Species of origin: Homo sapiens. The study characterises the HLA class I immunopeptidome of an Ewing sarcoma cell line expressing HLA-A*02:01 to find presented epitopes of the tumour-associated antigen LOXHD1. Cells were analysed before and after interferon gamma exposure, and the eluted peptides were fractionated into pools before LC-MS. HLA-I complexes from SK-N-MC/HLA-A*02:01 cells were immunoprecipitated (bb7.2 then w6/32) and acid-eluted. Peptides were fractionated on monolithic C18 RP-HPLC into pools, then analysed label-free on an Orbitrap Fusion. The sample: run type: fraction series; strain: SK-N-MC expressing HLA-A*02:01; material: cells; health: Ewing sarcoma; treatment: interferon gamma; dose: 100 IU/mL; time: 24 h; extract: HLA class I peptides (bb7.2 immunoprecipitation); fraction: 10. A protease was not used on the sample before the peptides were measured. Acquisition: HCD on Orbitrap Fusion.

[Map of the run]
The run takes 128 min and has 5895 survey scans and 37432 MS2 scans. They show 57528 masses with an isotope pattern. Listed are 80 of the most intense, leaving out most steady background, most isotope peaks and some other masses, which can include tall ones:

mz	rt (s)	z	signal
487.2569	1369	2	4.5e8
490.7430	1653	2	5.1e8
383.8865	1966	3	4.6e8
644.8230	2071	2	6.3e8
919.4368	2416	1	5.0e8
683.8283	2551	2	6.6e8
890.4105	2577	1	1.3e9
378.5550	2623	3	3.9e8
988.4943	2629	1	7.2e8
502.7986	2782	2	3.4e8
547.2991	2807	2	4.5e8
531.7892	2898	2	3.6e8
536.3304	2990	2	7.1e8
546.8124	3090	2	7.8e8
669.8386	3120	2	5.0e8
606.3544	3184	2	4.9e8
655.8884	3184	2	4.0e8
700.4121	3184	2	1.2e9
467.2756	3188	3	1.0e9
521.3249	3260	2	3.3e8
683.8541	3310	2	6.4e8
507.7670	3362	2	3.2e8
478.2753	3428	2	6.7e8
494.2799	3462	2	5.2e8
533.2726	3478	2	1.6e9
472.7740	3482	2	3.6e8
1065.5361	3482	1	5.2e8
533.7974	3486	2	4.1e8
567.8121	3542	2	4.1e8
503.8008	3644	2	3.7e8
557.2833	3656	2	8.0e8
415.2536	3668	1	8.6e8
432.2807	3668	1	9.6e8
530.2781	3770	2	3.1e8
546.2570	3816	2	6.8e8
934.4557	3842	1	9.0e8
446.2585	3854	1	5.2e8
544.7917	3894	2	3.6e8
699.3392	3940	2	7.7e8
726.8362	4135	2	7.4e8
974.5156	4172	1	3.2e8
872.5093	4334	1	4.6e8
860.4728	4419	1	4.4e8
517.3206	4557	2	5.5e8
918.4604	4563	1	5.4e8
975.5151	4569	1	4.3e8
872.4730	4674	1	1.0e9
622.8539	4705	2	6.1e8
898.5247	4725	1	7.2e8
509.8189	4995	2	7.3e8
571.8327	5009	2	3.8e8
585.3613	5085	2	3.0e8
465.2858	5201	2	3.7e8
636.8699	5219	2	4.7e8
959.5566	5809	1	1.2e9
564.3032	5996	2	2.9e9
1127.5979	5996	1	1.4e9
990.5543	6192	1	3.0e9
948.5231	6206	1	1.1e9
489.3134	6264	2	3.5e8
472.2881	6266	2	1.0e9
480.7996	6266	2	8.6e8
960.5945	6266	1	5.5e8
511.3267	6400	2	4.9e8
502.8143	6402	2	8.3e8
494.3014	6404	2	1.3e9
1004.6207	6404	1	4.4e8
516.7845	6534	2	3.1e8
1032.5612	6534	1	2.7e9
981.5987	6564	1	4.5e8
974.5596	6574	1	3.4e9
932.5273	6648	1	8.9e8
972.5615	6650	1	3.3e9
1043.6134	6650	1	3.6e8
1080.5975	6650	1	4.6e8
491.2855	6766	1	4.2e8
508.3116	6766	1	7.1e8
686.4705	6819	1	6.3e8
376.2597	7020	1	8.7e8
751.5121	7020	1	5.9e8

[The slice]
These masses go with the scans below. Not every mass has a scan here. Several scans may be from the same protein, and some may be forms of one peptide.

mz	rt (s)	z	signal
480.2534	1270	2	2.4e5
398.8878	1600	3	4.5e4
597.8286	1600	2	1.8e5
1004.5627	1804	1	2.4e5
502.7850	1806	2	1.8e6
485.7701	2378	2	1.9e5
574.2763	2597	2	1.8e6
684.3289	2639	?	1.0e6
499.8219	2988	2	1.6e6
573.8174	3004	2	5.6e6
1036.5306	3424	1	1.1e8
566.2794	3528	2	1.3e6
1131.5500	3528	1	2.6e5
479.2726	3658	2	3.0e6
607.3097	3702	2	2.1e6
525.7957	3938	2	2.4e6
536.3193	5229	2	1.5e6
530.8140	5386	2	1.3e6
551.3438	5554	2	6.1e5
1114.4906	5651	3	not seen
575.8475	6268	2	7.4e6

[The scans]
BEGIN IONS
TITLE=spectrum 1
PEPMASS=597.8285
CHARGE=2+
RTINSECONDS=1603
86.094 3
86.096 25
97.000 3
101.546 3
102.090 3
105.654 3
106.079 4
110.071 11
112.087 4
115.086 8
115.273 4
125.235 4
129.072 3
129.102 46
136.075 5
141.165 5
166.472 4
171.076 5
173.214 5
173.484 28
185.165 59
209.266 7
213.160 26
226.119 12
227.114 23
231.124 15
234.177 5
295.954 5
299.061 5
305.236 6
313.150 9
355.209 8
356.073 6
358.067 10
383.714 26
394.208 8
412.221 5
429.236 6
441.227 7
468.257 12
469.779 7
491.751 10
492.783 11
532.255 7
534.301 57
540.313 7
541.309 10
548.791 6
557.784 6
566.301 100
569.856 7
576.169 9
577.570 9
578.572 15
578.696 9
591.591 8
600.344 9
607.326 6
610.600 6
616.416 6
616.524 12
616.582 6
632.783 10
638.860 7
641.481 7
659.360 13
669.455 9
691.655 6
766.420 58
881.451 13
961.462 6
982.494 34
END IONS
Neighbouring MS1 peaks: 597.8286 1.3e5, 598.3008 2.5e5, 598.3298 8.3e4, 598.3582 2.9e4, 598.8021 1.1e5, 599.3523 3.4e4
Putative peptide: VLTDPQSVKHA (confidence 95%)
Protein: Mitogen-activated protein kinase 6 (MAPK6, Q16659)
Fragment ions: 185.165 a2+, 766.420 y7+, 982.494 y9+, 213.160 b2+, 383.714 y7++, 86.096 Imm-L/I, 227.114 y2+, 881.451 y8+, 110.071 Imm-H, 491.751 y9++, 541.309 y5+, 313.150 PQS internal, 355.209 y3+, 540.313 PQSVK internal, 441.227 y8++, 429.236 b4+, 412.221 PQSV internal

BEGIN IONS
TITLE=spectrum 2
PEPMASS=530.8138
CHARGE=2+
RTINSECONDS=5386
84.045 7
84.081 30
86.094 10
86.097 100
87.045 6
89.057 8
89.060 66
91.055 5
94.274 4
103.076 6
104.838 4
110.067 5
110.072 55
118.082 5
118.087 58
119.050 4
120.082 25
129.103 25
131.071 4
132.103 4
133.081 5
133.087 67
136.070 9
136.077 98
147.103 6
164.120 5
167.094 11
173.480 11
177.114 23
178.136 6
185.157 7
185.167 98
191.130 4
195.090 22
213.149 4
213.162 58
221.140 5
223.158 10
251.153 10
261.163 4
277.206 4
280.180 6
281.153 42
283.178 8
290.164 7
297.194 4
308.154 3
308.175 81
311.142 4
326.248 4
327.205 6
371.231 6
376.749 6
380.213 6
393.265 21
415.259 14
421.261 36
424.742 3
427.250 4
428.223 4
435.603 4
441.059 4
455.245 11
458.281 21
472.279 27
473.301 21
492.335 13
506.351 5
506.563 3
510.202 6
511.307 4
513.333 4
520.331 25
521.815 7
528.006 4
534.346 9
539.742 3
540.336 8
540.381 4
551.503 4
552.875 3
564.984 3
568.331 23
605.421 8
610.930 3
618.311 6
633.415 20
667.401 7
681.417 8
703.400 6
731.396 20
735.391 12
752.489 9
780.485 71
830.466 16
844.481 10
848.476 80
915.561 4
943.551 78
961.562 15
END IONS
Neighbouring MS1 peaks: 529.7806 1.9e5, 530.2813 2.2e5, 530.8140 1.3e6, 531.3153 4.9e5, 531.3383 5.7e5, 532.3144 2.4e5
Putative peptide: VLLGHIFYV (confidence 99%)
Protein: MAU2 chromatid cohesion factor homolog (MAU2, Q9Y6X3)
Fragment ions: 86.097 Imm-L/I, 136.077 Imm-Y, 185.167 a2+, 308.175 LGH internal, 848.476 y7+, 943.551 b8+, 780.485 b7+, 118.087 y1+, 213.162 b2+, 110.072 Imm-H, 281.153 y2+, 421.261 LLGH internal, 472.279 b8++, 120.082 Imm-F, 520.331 b5+, 195.090 GH internal, 633.415 b6+, 961.562 y8+, 492.335 a5+, 735.391 y6+, 167.094 GH-CO internal, 455.245 GHIF internal, 223.158 HI-CO internal, 251.153 HI internal, 752.489 a7+, 605.421 a6+, 521.815 precursor-H2O++, 915.561 a8+, 326.248 b3+, 261.163 IF internal, 311.142 FY internal, 428.223 y3+, 424.742 y7++

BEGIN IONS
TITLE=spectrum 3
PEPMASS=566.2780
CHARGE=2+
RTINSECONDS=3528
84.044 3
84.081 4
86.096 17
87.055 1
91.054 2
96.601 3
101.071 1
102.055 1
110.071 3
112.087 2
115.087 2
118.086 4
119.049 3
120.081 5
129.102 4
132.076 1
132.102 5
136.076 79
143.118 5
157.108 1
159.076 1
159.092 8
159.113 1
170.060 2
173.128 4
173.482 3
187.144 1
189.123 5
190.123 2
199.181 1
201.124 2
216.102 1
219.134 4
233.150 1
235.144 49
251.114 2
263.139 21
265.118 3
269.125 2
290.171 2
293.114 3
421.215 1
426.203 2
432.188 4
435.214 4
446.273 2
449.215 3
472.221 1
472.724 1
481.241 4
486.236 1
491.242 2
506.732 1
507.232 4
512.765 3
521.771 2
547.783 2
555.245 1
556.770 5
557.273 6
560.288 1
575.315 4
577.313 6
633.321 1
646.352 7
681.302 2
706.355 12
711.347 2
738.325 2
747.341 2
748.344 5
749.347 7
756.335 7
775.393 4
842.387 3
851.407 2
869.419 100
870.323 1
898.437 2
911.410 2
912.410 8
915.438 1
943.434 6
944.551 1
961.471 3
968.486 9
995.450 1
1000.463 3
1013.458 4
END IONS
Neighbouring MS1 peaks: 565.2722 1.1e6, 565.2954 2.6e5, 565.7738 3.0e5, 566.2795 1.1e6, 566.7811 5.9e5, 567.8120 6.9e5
Putative peptide: YVYERMTGL (confidence 99%)
Protein: NF-kappa-B-repressing factor (NKRF, O15226)
Fragment ions: 869.419 y7+, 136.076 Imm-Y, 235.144 a2+, 263.139 b2+, 86.096 Imm-L/I, 706.355 y6+, 968.486 y8+, 557.273 precursor-H2O++, 943.434 b7+, 577.313 y5+, 132.102 y1+, 189.123 y2+, 435.214 y7++, 449.215 YER internal, 265.118 YE-CO internal, 842.387 b6+, 293.114 YE internal, 84.044 Imm-E-H2O, 1000.463 b8+, 711.347 b5+, 112.087 Imm-R-NH3, 290.171 y3+, 426.203 b3+, 851.407 y7-H2O+, 472.724 b7++ M+1, 472.221 b7++, 159.076 TG internal, 560.288 y5-NH3+, 915.438 a7+, 555.245 b4+, 102.055 Imm-E, 421.215 y4+

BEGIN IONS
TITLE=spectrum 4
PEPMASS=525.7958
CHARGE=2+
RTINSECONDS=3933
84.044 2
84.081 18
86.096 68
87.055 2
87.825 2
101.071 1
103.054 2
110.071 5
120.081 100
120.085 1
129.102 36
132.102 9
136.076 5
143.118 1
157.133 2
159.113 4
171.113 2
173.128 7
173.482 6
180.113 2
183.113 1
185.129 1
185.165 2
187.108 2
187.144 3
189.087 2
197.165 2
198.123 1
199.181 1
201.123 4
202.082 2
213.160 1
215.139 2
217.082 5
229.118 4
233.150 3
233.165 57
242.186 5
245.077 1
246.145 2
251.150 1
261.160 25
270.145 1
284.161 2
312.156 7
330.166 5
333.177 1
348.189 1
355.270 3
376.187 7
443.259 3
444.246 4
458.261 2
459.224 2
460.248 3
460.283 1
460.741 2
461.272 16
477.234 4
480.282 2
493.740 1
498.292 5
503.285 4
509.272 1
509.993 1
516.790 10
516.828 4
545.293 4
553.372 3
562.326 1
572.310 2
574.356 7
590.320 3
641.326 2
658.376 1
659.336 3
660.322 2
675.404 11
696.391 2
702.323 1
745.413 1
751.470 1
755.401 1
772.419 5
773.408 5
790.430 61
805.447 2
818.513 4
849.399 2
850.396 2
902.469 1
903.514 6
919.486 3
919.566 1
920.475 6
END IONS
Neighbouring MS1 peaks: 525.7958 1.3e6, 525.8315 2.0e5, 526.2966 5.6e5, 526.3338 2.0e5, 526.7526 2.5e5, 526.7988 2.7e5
Putative peptide: FLDTIKSNL (confidence 99%)
Protein: Isocitrate dehydrogenase [NADP], mitochondrial (IDH2, P48735)
Fragment ions: 120.081 Imm-F, 86.096 Imm-L/I, 790.430 y7+, 233.165 a2+, 261.160 b2+, 84.081 Imm-K-NH3, 461.272 y4+, 675.404 y6+, 516.790 precursor-H2O++, 132.102 y1+, 574.356 y5+, 312.156 LDT-H2O internal, 376.187 b3+, 903.514 y8+, 773.408 y7-NH3+, 242.186 IK internal, 330.166 LDT internal, 772.419 y7-H2O+, 217.082 DT internal, 477.234 b4+, 444.246 y4-NH3+, 229.118 y2-NH3+, 590.320 b5+, 187.144 TI-CO internal, 919.486 b8+, 460.248 b8++, 443.259 y4-H2O+, 215.139 TI internal, 202.082 SN internal, 458.261 DTIK internal, 572.310 b5-H2O+, 459.224 b4-H2O+, 246.145 y2+, 189.087 DT-CO internal, 805.447 b7+, 87.055 Imm-N, 902.469 b8-NH3+, 658.376 y6-NH3+, 562.326 a5+, 333.177 y3+, 348.189 a3+

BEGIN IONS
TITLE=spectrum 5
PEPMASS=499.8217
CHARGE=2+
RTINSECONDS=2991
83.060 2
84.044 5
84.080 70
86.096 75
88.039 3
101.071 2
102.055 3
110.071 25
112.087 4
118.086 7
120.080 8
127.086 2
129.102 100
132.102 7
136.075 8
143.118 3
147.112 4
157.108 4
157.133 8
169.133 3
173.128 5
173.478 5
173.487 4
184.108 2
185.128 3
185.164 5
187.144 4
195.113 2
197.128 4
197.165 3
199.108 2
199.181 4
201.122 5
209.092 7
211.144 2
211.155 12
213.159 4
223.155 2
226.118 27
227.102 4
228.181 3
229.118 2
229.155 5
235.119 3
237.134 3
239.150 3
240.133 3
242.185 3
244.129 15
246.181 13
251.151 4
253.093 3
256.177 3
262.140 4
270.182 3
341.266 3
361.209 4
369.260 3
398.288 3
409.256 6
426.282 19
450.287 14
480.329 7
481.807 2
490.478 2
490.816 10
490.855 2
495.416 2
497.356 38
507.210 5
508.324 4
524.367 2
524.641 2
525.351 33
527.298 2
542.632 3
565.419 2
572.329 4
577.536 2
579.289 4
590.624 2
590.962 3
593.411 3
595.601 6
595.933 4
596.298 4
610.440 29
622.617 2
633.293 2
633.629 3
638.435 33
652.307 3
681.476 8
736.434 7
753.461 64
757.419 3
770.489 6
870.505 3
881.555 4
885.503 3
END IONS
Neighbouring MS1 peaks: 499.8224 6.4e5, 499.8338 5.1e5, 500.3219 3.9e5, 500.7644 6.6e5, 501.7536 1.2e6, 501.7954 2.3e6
Putative peptide: RVLGVIDKV (confidence 99%)
Protein: Ribosomal protein S6 kinase delta-1 (RPS6KC1, Q96S38)
Fragment ions: 86.096 Imm-L/I, 84.080 Imm-K-NH3, 753.461 b7+, 497.356 a5+, 525.351 b5+, 638.435 b6+, 610.440 a6+, 426.282 b4+, 246.181 y2+, 490.816 precursor-H2O++, 736.434 b7-NH3+, 118.086 y1+, 409.256 b4-NH3+, 229.155 y2-NH3+, 881.555 b8+, 112.087 Imm-R-NH3, 508.324 b5-NH3+, 361.209 y3+, 341.266 a3+, 256.177 b2+, 270.182 VLG internal, 88.039 Imm-D, 239.150 b2-NH3+, 369.260 b3+, 398.288 a4+, 228.181 a2+

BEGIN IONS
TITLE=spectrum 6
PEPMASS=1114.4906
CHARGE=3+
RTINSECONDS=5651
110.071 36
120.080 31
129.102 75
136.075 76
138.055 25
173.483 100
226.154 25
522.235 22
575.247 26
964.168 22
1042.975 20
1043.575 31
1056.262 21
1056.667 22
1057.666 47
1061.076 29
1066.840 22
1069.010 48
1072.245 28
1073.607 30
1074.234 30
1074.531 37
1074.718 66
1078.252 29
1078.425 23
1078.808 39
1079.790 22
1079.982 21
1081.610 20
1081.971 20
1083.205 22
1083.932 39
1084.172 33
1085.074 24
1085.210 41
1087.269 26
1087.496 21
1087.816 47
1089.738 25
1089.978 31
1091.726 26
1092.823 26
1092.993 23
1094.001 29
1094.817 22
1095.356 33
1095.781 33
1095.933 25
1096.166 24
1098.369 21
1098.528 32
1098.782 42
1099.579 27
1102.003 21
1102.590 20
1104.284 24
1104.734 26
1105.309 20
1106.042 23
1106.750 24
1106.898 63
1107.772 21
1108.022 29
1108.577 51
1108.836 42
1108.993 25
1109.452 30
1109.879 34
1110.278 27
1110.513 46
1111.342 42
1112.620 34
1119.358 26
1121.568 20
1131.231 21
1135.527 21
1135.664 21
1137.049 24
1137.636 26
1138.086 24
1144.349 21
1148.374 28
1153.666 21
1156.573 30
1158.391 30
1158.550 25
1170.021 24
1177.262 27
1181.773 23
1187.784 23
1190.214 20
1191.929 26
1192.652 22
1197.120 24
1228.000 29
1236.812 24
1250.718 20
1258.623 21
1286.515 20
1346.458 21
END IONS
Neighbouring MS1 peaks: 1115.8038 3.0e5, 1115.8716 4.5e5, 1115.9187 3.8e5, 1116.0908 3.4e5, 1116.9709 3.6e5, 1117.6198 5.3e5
Putative peptide: no peptide assigned

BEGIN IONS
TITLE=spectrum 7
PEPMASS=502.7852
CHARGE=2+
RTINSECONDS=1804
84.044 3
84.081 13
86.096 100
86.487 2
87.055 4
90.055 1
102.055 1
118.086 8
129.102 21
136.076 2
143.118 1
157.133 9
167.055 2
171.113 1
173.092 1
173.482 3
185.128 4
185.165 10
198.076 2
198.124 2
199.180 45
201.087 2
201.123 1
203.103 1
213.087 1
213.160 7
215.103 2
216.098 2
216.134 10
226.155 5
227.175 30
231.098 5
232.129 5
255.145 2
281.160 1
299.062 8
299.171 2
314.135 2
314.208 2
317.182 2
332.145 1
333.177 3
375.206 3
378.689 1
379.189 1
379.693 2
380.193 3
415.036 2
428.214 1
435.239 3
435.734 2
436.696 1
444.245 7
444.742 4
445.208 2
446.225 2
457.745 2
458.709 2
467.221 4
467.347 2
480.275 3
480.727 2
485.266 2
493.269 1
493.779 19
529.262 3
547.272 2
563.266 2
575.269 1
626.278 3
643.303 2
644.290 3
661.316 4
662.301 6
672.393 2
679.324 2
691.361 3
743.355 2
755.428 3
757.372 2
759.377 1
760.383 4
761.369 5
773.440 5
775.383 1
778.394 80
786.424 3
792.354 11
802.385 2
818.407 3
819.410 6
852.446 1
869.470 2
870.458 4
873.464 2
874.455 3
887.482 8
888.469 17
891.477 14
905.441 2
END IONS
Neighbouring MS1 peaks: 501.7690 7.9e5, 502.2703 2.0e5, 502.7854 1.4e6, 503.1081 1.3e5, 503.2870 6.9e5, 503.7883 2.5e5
Putative peptide: ILSKTETNV (confidence 99%)
Protein: Suppressor of SWI4 1 homolog (PPAN, Q9NQ55)
Fragment ions: 86.096 Imm-L/I, 778.394 y7+, 199.180 a2+, 227.175 b2+, 493.779 precursor-H2O++, 891.477 y8+, 84.081 Imm-K-NH3, 216.134 SK internal, 118.086 y1+, 887.482 b8+, 444.245 b8++, 761.369 y7-NH3+, 773.440 b7+, 231.098 TE internal, 232.129 y2+, 87.055 Imm-N, 870.458 b8-NH3+, 760.383 y7-H2O+, 755.428 b7-H2O+, 84.044 Imm-E-H2O, 435.239 b8-H2O++, 691.361 y6+, 333.177 y3+, 874.455 y8-NH3+, 215.103 y2-NH3+, 446.225 SKTE internal, 198.124 SK-H2O internal, 672.393 b6+, 314.208 b3+, 435.734 b8-NH3++, 216.098 TN internal, 317.182 SKT internal, 869.470 b8-H2O+, 299.171 SKT-H2O internal, 563.266 y5+, 314.135 TET-H2O internal, 873.464 y8-H2O+, 102.055 Imm-E, 332.145 TET internal, 201.123 LS internal, 203.103 TE-CO internal, 213.087 TE-H2O internal

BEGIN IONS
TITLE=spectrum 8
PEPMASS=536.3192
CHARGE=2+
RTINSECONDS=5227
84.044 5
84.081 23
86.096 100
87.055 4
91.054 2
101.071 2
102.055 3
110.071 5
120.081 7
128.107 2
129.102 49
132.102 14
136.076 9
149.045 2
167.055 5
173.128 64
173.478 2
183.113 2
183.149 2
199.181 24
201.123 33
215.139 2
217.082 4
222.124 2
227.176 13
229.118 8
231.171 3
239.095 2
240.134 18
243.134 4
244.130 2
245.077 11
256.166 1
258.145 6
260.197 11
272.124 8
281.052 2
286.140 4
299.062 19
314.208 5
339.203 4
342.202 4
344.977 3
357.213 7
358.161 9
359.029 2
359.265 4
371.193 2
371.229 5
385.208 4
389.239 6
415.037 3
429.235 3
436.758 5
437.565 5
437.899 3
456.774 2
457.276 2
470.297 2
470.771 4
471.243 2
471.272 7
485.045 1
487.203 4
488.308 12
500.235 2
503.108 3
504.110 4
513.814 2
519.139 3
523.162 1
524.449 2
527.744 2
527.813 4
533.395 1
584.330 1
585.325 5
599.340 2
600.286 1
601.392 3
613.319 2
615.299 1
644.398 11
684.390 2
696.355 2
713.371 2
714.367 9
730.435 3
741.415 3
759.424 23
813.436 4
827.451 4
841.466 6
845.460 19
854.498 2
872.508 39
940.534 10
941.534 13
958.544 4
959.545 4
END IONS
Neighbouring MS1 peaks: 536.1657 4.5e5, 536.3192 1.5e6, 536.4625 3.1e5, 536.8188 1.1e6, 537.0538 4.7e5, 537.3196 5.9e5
Putative peptide: ILDELEKVL (confidence 99%)
Protein: Ganglioside-induced differentiation-associated protein 1 (GDAP1, Q8TB36)
Fragment ions: 86.096 Imm-L/I, 199.181 a2+, 84.081 Imm-K-NH3, 845.460 y7+, 132.102 y1+, 227.176 b2+, 488.308 y4+, 940.534 b8+, 358.161 LDE internal, 357.213 EKV internal, 841.466 b7+, 314.208 a3+, 84.044 Imm-E-H2O, 371.229 LEK internal, 487.203 DELE internal, 339.203 EKV-H2O internal, 959.545 y8+ M+1, 470.771 b8++, 827.451 y7-H2O+, 958.544 y8+, 342.202 b3+, 359.265 y3+, 231.171 y2+, 601.392 y5+, 730.435 y6+, 102.055 Imm-E, 471.243 b4+, 470.297 y4-H2O+, 713.371 b6+, 584.330 b5+
Probable second peptide in the scan: SLLDGVVEKL (2+, m/z 536.82): 201.123 b2+, 260.197 y2+, 389.239 y3+, 429.235 b4+, 585.325 b6+, 644.398 y6+, 684.390 b7+, 759.424 y7+, 813.436 b8+, 872.508 y8+, 941.534 b9+

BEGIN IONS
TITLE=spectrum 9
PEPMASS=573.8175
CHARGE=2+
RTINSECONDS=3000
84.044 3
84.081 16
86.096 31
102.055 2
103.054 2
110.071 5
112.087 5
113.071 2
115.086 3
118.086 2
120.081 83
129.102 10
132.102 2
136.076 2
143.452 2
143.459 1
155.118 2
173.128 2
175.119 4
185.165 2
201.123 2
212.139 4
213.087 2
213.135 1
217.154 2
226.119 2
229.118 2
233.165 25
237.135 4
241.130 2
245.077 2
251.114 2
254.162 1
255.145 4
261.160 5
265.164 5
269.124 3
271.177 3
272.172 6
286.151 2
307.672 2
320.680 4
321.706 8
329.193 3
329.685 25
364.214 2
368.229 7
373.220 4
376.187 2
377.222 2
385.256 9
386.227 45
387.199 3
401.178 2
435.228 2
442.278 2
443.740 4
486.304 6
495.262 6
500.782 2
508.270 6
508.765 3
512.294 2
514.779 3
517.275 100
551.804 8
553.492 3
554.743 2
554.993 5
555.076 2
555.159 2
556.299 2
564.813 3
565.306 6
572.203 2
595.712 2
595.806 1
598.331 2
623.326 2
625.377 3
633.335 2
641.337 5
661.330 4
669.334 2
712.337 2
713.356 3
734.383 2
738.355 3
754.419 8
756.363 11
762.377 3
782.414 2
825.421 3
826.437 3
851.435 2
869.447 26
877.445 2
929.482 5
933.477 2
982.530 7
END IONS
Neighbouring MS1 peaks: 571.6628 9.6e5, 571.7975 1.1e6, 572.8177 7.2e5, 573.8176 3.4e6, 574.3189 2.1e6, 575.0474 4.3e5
Putative peptide: FLDERTPRL (confidence 99%)
Protein: Ganglioside-induced differentiation-associated protein 1 (GDAP1, Q8TB36)
Fragment ions: 120.081 Imm-F, 386.227 y6++, 86.096 Imm-L/I, 869.447 y7-NH3+, 233.165 a2+, 385.256 y3+, 754.419 y6-NH3+, 321.706 y5++, 982.530 y8-NH3+, 368.229 y3-NH3+, 508.270 b8++, 565.306 precursor-NH3++, 486.304 y4+, 112.087 Imm-R-NH3, 261.160 b2+, 661.330 b5+, 443.740 y7++, 387.199 ERT internal, 625.377 y5-NH3+, 84.044 Imm-E-H2O, 762.377 b6+, 271.177 y2-NH3+, 564.813 precursor-H2O++, 132.102 y1+, 377.222 y6-H2O++, 245.077 DE internal, 376.187 b3+, 229.118 LD internal, 286.151 ER internal, 734.383 a6+, 401.178 DER internal, 633.335 a5+, 102.055 Imm-E, 435.228 y7-NH3++, 201.123 LD-CO internal, 254.162 PR internal

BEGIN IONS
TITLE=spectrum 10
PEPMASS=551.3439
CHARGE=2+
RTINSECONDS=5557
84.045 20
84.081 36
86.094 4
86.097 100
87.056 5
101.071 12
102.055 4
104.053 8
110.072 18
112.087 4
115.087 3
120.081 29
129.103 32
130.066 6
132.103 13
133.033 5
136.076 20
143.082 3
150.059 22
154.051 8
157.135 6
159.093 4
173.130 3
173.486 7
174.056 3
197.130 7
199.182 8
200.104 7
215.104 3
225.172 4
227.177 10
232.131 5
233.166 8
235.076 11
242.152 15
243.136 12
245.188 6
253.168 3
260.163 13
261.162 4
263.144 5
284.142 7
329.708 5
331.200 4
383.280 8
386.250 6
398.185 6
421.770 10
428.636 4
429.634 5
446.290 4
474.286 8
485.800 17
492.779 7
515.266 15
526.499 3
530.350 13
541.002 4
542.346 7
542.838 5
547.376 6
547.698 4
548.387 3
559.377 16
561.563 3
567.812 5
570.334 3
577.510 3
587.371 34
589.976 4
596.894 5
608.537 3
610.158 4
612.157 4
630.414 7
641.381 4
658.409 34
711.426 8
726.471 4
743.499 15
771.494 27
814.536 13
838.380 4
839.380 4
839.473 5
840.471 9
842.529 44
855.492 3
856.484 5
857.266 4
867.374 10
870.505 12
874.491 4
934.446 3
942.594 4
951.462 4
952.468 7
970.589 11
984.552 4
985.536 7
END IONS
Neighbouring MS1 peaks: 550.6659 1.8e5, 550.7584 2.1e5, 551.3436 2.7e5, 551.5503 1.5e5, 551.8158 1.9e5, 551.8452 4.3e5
Putative peptide: RLLFQLAQL (confidence 99%)
Protein: MAU2 chromatid cohesion factor homolog (MAU2, Q9Y6X3)
Fragment ions: 86.097 Imm-L/I, 842.529 b7+, 658.409 b5+, 120.081 Imm-F, 771.494 b6+, 84.045 Imm-Q-NH3, 485.800 b8++, 242.152 y2-H2O+, 743.499 a6+, 260.163 y2+, 132.103 y1+, 814.536 a7+, 530.350 b4+, 243.136 y2-NH3+, 101.071 Imm-Q, 970.589 b8+, 421.770 b7++, 383.280 b3+, 542.346 precursor-H2O++, 630.414 a5+, 386.250 b6++, 542.838 precursor-NH3++, 329.708 b5++, 641.381 b5-NH3+, 942.594 a8+, 112.087 Imm-R-NH3, 331.200 y3+, 253.168 b2-NH3+
Probable second peptide in the scan: RIGFIPWNV (2+, m/z 551.31): 232.131 y2+, 474.286 b4+, 515.266 y4+, 587.371 b5+, 870.505 b7+, 984.552 b8+

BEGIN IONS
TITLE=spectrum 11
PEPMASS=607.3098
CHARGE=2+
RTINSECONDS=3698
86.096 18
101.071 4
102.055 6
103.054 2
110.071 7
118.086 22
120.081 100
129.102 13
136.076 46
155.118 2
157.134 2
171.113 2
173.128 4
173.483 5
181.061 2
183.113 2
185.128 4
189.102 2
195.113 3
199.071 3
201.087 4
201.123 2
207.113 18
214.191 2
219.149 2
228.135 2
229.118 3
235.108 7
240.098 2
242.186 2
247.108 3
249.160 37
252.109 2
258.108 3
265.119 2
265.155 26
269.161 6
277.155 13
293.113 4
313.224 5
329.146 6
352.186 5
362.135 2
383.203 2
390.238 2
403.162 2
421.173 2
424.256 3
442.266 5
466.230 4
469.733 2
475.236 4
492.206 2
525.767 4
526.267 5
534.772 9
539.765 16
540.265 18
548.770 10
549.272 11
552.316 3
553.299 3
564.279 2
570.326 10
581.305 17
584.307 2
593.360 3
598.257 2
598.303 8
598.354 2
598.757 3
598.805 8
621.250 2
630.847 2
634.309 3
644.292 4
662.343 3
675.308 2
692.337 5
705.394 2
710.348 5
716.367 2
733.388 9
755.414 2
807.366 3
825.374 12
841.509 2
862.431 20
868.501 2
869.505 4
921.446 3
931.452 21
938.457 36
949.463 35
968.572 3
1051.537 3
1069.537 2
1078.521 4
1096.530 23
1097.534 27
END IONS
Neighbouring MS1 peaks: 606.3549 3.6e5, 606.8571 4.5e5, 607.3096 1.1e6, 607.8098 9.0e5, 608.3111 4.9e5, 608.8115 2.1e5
Putative peptide: KLAEQYESFV (confidence 99%)
Protein: Akirin-1 (AKIRIN1, Q9H9L7)
Fragment ions: 120.081 Imm-F, 136.076 Imm-Y, 949.463 b8+, 1097.534 b9+ M+1, 265.155 y2+, 1096.530 b9+, 118.086 y1+, 931.452 b8-H2O+, 862.431 b7+, 540.265 b9-H2O++ M+1, 207.113 SF-CO internal, 86.096 Imm-L/I, 539.765 b9-H2O++, 277.155 b5-NH3++, 549.272 b9++ M+1, 548.770 b9++, 570.326 b5+, 733.388 b6+, 598.805 precursor-H2O++ M+1, 598.303 precursor-H2O++, 235.108 SF internal, 102.055 Imm-E, 329.146 AEQ internal, 352.186 y3+, 313.224 b3+, 442.266 b4+, 475.236 b8++, 293.113 YE internal, 101.071 Imm-Q, 1078.521 b9-H2O+, 201.087 AE internal, 644.292 y5+, 466.230 b8-H2O++, 185.128 LA internal, 424.256 b4-H2O+, 552.316 b5-H2O+, 553.299 b5-NH3+, 258.108 EQ internal, 716.367 b6-NH3+, 421.173 EQY internal, 705.394 a6+, 157.134 LA-CO internal, 240.098 EQ-H2O internal, 242.186 b2+, 403.162 EQY-H2O internal, 492.206 AEQY internal, 265.119 YE-CO internal, 214.191 a2+
Probable second peptide in the scan: YILDEPTNHL (2+, m/z 607.81): 269.161 y2+, 383.203 y3+, 390.238 b3+, 581.305 y5+, 634.309 b5+, 710.348 y6+, 825.374 y7+, 938.457 y8+, 1051.537 y9+

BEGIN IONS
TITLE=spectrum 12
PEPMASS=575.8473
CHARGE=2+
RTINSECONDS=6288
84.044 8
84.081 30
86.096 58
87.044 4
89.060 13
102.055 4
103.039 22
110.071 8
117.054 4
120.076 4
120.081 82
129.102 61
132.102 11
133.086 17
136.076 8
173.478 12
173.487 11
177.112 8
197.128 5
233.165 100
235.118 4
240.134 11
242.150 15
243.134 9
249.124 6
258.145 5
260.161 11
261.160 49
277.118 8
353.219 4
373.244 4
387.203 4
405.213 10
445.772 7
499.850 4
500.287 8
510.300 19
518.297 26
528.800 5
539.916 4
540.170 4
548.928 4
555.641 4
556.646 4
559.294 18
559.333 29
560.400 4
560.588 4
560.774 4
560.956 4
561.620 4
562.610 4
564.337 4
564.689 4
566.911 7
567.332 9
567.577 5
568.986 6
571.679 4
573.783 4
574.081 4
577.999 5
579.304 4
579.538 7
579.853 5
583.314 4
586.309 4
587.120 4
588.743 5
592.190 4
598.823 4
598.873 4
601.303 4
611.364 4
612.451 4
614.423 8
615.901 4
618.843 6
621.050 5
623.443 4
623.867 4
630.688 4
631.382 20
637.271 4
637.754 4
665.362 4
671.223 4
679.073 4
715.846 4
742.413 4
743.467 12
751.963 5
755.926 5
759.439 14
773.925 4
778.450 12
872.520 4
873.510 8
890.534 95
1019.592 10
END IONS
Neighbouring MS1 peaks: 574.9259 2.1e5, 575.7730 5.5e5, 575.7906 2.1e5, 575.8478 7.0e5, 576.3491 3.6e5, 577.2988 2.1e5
Putative peptide: FIFEKILQL (confidence 99%)
Protein: Ral GTPase-activating protein subunit alpha-1 (RALGAPA1, Q6GYQ0)
Fragment ions: 233.165 a2+, 890.534 y7+, 120.081 Imm-F, 86.096 Imm-L/I, 261.160 b2+, 84.081 Imm-K-NH3, 518.297 IFEK internal, 510.300 b8++, 242.150 y2-H2O+, 778.450 b6+, 743.467 y6+, 240.134 EK-H2O internal, 132.102 y1+, 260.161 y2+, 405.213 FEK internal, 1019.592 b8+, 567.332 precursor-NH3++, 243.134 y2-NH3+, 277.118 FE internal, 84.044 Imm-E-H2O, 614.423 y5+, 445.772 y7++, 249.124 FE-CO internal, 258.145 EK internal, 665.362 b5+, 373.244 y3+, 872.520 y7-H2O+, 102.055 Imm-E, 387.203 FEK-H2O internal

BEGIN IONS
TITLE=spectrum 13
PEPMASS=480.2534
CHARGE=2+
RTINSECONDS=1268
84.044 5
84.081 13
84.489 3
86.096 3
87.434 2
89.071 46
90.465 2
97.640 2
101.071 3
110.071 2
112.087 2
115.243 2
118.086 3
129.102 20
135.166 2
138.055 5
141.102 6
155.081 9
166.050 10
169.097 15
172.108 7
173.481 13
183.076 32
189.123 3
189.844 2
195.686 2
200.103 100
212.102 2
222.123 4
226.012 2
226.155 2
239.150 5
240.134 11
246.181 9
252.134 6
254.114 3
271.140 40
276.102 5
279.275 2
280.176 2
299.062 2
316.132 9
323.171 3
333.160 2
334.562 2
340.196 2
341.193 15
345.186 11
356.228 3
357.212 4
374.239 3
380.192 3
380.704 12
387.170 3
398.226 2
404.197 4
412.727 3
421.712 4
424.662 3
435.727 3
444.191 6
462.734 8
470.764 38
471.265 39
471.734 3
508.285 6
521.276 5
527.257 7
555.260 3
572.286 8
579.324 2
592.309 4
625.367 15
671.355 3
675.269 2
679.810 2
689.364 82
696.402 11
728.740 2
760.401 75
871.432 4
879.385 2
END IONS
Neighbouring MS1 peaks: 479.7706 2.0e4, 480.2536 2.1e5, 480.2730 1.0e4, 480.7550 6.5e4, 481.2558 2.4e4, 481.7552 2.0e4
Putative peptide: AQAPAM(ox)QKV (confidence 99%)
Protein: BCL-6 corepressor-like protein 1 (BCORL1, Q5H9F3)
Fragment ions: 200.103 b2+, 689.364 y6+, 760.401 y7+, 271.140 b3+, 183.076 b2-NH3+, 169.097 AP internal, 625.367 y6-CH4SO+, 84.081 Imm-K-NH3, 380.704 y7++, 345.186 y6++, 696.402 y7-CH4SO+, 240.134 APA internal, 246.181 y2+, 316.132 PAM(ox) internal, 572.286 PAM(ox)QK internal, 172.108 a2+, 444.191 PAM(ox)Q internal, 141.102 AP-CO internal, 521.276 y4+, 276.102 M(ox)Q internal, 84.044 Imm-Q-NH3, 592.309 y5+, 871.432 y8-NH3+, 421.712 b8++, 357.212 y3-NH3+, 404.197 M(ox)QK internal, 387.170 APAM(ox) internal, 374.239 y3+, 254.114 b3-NH3+, 118.086 y1+, 101.071 Imm-Q, 471.734 precursor-NH3++, 356.228 y3-H2O+

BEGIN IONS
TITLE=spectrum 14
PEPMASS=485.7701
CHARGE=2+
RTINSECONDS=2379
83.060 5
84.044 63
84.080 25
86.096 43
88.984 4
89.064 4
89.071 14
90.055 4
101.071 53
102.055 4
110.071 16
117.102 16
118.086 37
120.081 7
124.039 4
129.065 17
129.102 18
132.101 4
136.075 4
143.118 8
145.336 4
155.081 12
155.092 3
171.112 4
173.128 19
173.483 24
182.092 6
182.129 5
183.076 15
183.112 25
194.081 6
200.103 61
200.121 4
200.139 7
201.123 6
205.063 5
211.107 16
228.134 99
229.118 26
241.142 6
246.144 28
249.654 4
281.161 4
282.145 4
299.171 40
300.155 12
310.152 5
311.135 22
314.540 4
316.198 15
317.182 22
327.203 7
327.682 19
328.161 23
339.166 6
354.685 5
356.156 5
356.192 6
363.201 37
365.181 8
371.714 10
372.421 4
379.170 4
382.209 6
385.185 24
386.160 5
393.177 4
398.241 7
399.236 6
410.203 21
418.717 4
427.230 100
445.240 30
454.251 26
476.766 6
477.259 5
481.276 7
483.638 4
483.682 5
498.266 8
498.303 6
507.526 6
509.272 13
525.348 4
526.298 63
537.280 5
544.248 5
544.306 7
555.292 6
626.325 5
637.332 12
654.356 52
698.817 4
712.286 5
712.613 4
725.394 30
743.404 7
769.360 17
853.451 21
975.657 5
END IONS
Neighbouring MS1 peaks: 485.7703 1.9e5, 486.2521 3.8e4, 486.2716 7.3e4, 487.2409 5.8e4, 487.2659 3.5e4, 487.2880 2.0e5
Putative peptide: VQAQVQAQV (confidence 99%)
Protein: Transcription elongation regulator 1 (TCERG1, O14776)
Fragment ions: 427.230 b4+, 228.134 b2+, 526.298 b5+, 84.044 Imm-Q-NH3, 200.103 QA internal, 101.071 Imm-Q, 654.356 b6+, 299.171 b3+, 118.086 y1+, 725.394 b7+, 445.240 y4+, 246.144 y2+, 229.118 y2-NH3+, 328.161 QAQ internal, 317.182 y3+, 853.451 b8+, 410.203 b4-NH3+, 211.107 b2-NH3+, 509.272 b5-NH3+, 300.155 y3-NH3+, 637.332 b6-NH3+, 544.306 y5+, 743.404 y7+, 200.139 a2+, 498.303 a5+, 476.766 precursor-H2O++, 356.192 QVQ internal, 399.236 a4+, 477.259 precursor-NH3++, 281.161 b3-H2O+, 282.145 b3-NH3+

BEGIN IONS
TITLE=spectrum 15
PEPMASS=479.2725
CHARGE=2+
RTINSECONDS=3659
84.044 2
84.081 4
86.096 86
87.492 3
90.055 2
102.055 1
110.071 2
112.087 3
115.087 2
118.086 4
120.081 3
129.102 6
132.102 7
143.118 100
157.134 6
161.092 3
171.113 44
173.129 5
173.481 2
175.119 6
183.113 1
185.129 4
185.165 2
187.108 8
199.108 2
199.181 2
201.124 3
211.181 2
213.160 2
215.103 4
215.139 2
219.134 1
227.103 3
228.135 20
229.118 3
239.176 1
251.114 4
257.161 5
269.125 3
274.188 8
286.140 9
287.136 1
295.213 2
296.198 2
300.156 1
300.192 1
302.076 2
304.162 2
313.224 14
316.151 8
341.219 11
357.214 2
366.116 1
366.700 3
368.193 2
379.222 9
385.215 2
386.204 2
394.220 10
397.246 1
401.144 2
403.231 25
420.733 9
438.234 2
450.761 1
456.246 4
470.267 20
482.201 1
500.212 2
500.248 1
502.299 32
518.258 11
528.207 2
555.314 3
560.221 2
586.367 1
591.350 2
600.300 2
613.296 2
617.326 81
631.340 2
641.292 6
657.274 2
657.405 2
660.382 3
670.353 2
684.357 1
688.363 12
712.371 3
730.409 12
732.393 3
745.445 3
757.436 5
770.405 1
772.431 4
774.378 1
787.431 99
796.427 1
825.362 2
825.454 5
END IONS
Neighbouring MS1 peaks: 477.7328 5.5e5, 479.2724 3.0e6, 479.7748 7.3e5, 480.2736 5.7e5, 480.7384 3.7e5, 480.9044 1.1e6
Putative peptide: GLGLDVERV (confidence 99%)
Protein: NF-kappa-B-repressing factor (NKRF, O15226)
Fragment ions: 143.118 a2+, 787.431 y7+, 86.096 Imm-L/I, 617.326 y5+, 171.113 b2+, 502.299 y4+, 403.231 y3+, 228.135 b3+, 470.267 precursor-H2O++, 313.224 a4+, 730.409 y6+, 341.219 b4+, 394.220 y7++, 420.733 b8++, 286.140 GLD internal, 274.188 y2+, 187.108 DV-CO internal, 257.161 y2-NH3+, 118.086 y1+, 215.103 DV internal, 456.246 b5+, 201.124 LD-CO internal, 229.118 LD internal, 555.314 b6+, 112.087 Imm-R-NH3, 386.204 y3-NH3+, 600.300 y5-NH3+, 438.234 b5-H2O+, 84.044 Imm-E-H2O, 450.761 y8++, 684.357 b7+, 770.405 y7-NH3+, 500.248 DVER internal, 102.055 Imm-E

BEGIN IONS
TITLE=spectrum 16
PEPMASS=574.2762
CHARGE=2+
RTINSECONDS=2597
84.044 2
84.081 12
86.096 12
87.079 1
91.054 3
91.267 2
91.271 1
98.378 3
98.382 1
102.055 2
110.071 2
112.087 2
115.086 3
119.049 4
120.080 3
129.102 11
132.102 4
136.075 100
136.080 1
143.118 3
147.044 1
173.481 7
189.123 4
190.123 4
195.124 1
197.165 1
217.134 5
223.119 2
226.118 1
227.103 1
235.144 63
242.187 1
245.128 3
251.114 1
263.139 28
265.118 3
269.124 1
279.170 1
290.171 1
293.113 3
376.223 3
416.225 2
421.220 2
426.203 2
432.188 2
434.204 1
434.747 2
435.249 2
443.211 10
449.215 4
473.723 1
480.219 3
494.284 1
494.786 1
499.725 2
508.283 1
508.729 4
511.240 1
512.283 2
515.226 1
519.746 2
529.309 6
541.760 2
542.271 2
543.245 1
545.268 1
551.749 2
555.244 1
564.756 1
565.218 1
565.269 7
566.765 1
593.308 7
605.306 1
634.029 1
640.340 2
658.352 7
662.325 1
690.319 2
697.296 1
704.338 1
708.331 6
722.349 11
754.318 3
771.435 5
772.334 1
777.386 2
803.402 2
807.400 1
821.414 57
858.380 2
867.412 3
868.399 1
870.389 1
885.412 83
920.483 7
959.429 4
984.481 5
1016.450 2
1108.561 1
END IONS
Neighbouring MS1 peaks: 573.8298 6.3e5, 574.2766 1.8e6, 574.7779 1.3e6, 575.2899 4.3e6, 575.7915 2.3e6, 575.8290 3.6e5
Against scan 3, this peptide measures about 16.00 Da heavier. The peaks in common include that scan's b2+, b3+, b4+, y1+, y2+ and y3+. Moved by the same mass, divided by the ion's charge: scan 3's b6+ to 858.380, b7+ to 959.429, b7++ to 480.219, b8+ to 1016.450, y5+ to 593.308.
Putative peptide: YVYERM(ox)TGL (confidence 99%)
Protein: NF-kappa-B-repressing factor (NKRF, O15226)
Fragment ions: 136.075 Imm-Y, 885.412 y7+, 235.144 a2+, 821.414 y7-CH4SO+, 263.139 b2+, 86.096 Imm-L/I, 722.349 y6+, 443.211 y7++, 565.269 precursor-H2O++, 658.352 y6-CH4SO+, 593.308 y5+, 920.483 y8-CH4SO+, 529.309 y5-CH4SO+, 984.481 y8+, 189.123 y2+, 132.102 y1+, 508.729 b8++, 449.215 YER internal, 959.429 b7+, 293.113 YE internal, 480.219 b7++, 265.118 YE-CO internal, 245.128 b2-H2O+, 112.087 Imm-R-NH3, 1016.450 b8+, 858.380 b6+, 84.044 Imm-E-H2O, 102.055 Imm-E, 426.203 b3+, 499.725 b8-H2O++, 555.244 b4+, 704.338 y6-H2O+, 290.171 y3+, 434.204 y7-H2O++

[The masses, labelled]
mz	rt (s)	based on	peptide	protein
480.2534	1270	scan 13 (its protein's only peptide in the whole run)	AQAPAM(ox)QKV	BCORL1 (rests on one peptide)
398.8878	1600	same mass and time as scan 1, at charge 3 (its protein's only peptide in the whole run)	VLTDPQSVKHA	MAPK6 (rests on one peptide)
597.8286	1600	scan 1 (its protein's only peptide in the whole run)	VLTDPQSVKHA	MAPK6 (rests on one peptide)
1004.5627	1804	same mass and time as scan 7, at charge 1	ILSKTETNV	PPAN
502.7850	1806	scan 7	ILSKTETNV	PPAN
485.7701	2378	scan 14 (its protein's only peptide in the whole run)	VQAQVQAQV	TCERG1 (rests on one peptide)
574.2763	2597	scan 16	YVYERM(ox)TGL	NKRF
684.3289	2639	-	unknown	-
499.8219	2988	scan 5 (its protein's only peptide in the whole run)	RVLGVIDKV	RPS6KC1 (rests on one peptide)
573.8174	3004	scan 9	FLDERTPRL	GDAP1
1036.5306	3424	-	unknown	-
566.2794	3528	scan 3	YVYERMTGL	NKRF
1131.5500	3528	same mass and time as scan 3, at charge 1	YVYERMTGL	NKRF
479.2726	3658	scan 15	GLGLDVERV	NKRF
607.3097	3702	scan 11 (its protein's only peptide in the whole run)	KLAEQYESFV	AKIRIN1 (rests on one peptide)
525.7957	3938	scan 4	FLDTIKSNL	IDH2
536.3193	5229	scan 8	ILDELEKVL	GDAP1
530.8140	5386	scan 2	VLLGHIFYV	MAU2
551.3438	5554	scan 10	RLLFQLAQL	MAU2
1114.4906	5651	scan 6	unknown	-
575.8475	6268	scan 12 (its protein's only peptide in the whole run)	FIFEKILQL	RALGAPA1 (rests on one peptide)

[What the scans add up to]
- Scans 2 and 10: 2 peptides of MAU2 chromatid cohesion factor homolog (MAU2, Q9Y6X3). These scans cover residues 146-154 and 503-511 of its 613 residues.
- Scans 3, 15 and 16: 2 peptides of NF-kappa-B-repressing factor (NKRF, O15226). These scans cover residues 468-476 and 590-598 of its 690 residues.
- Scans 8 and 9: 2 peptides of Ganglioside-induced differentiation-associated protein 1 (GDAP1, Q8TB36). These scans cover residues 101-109 and 208-216 of its 358 residues.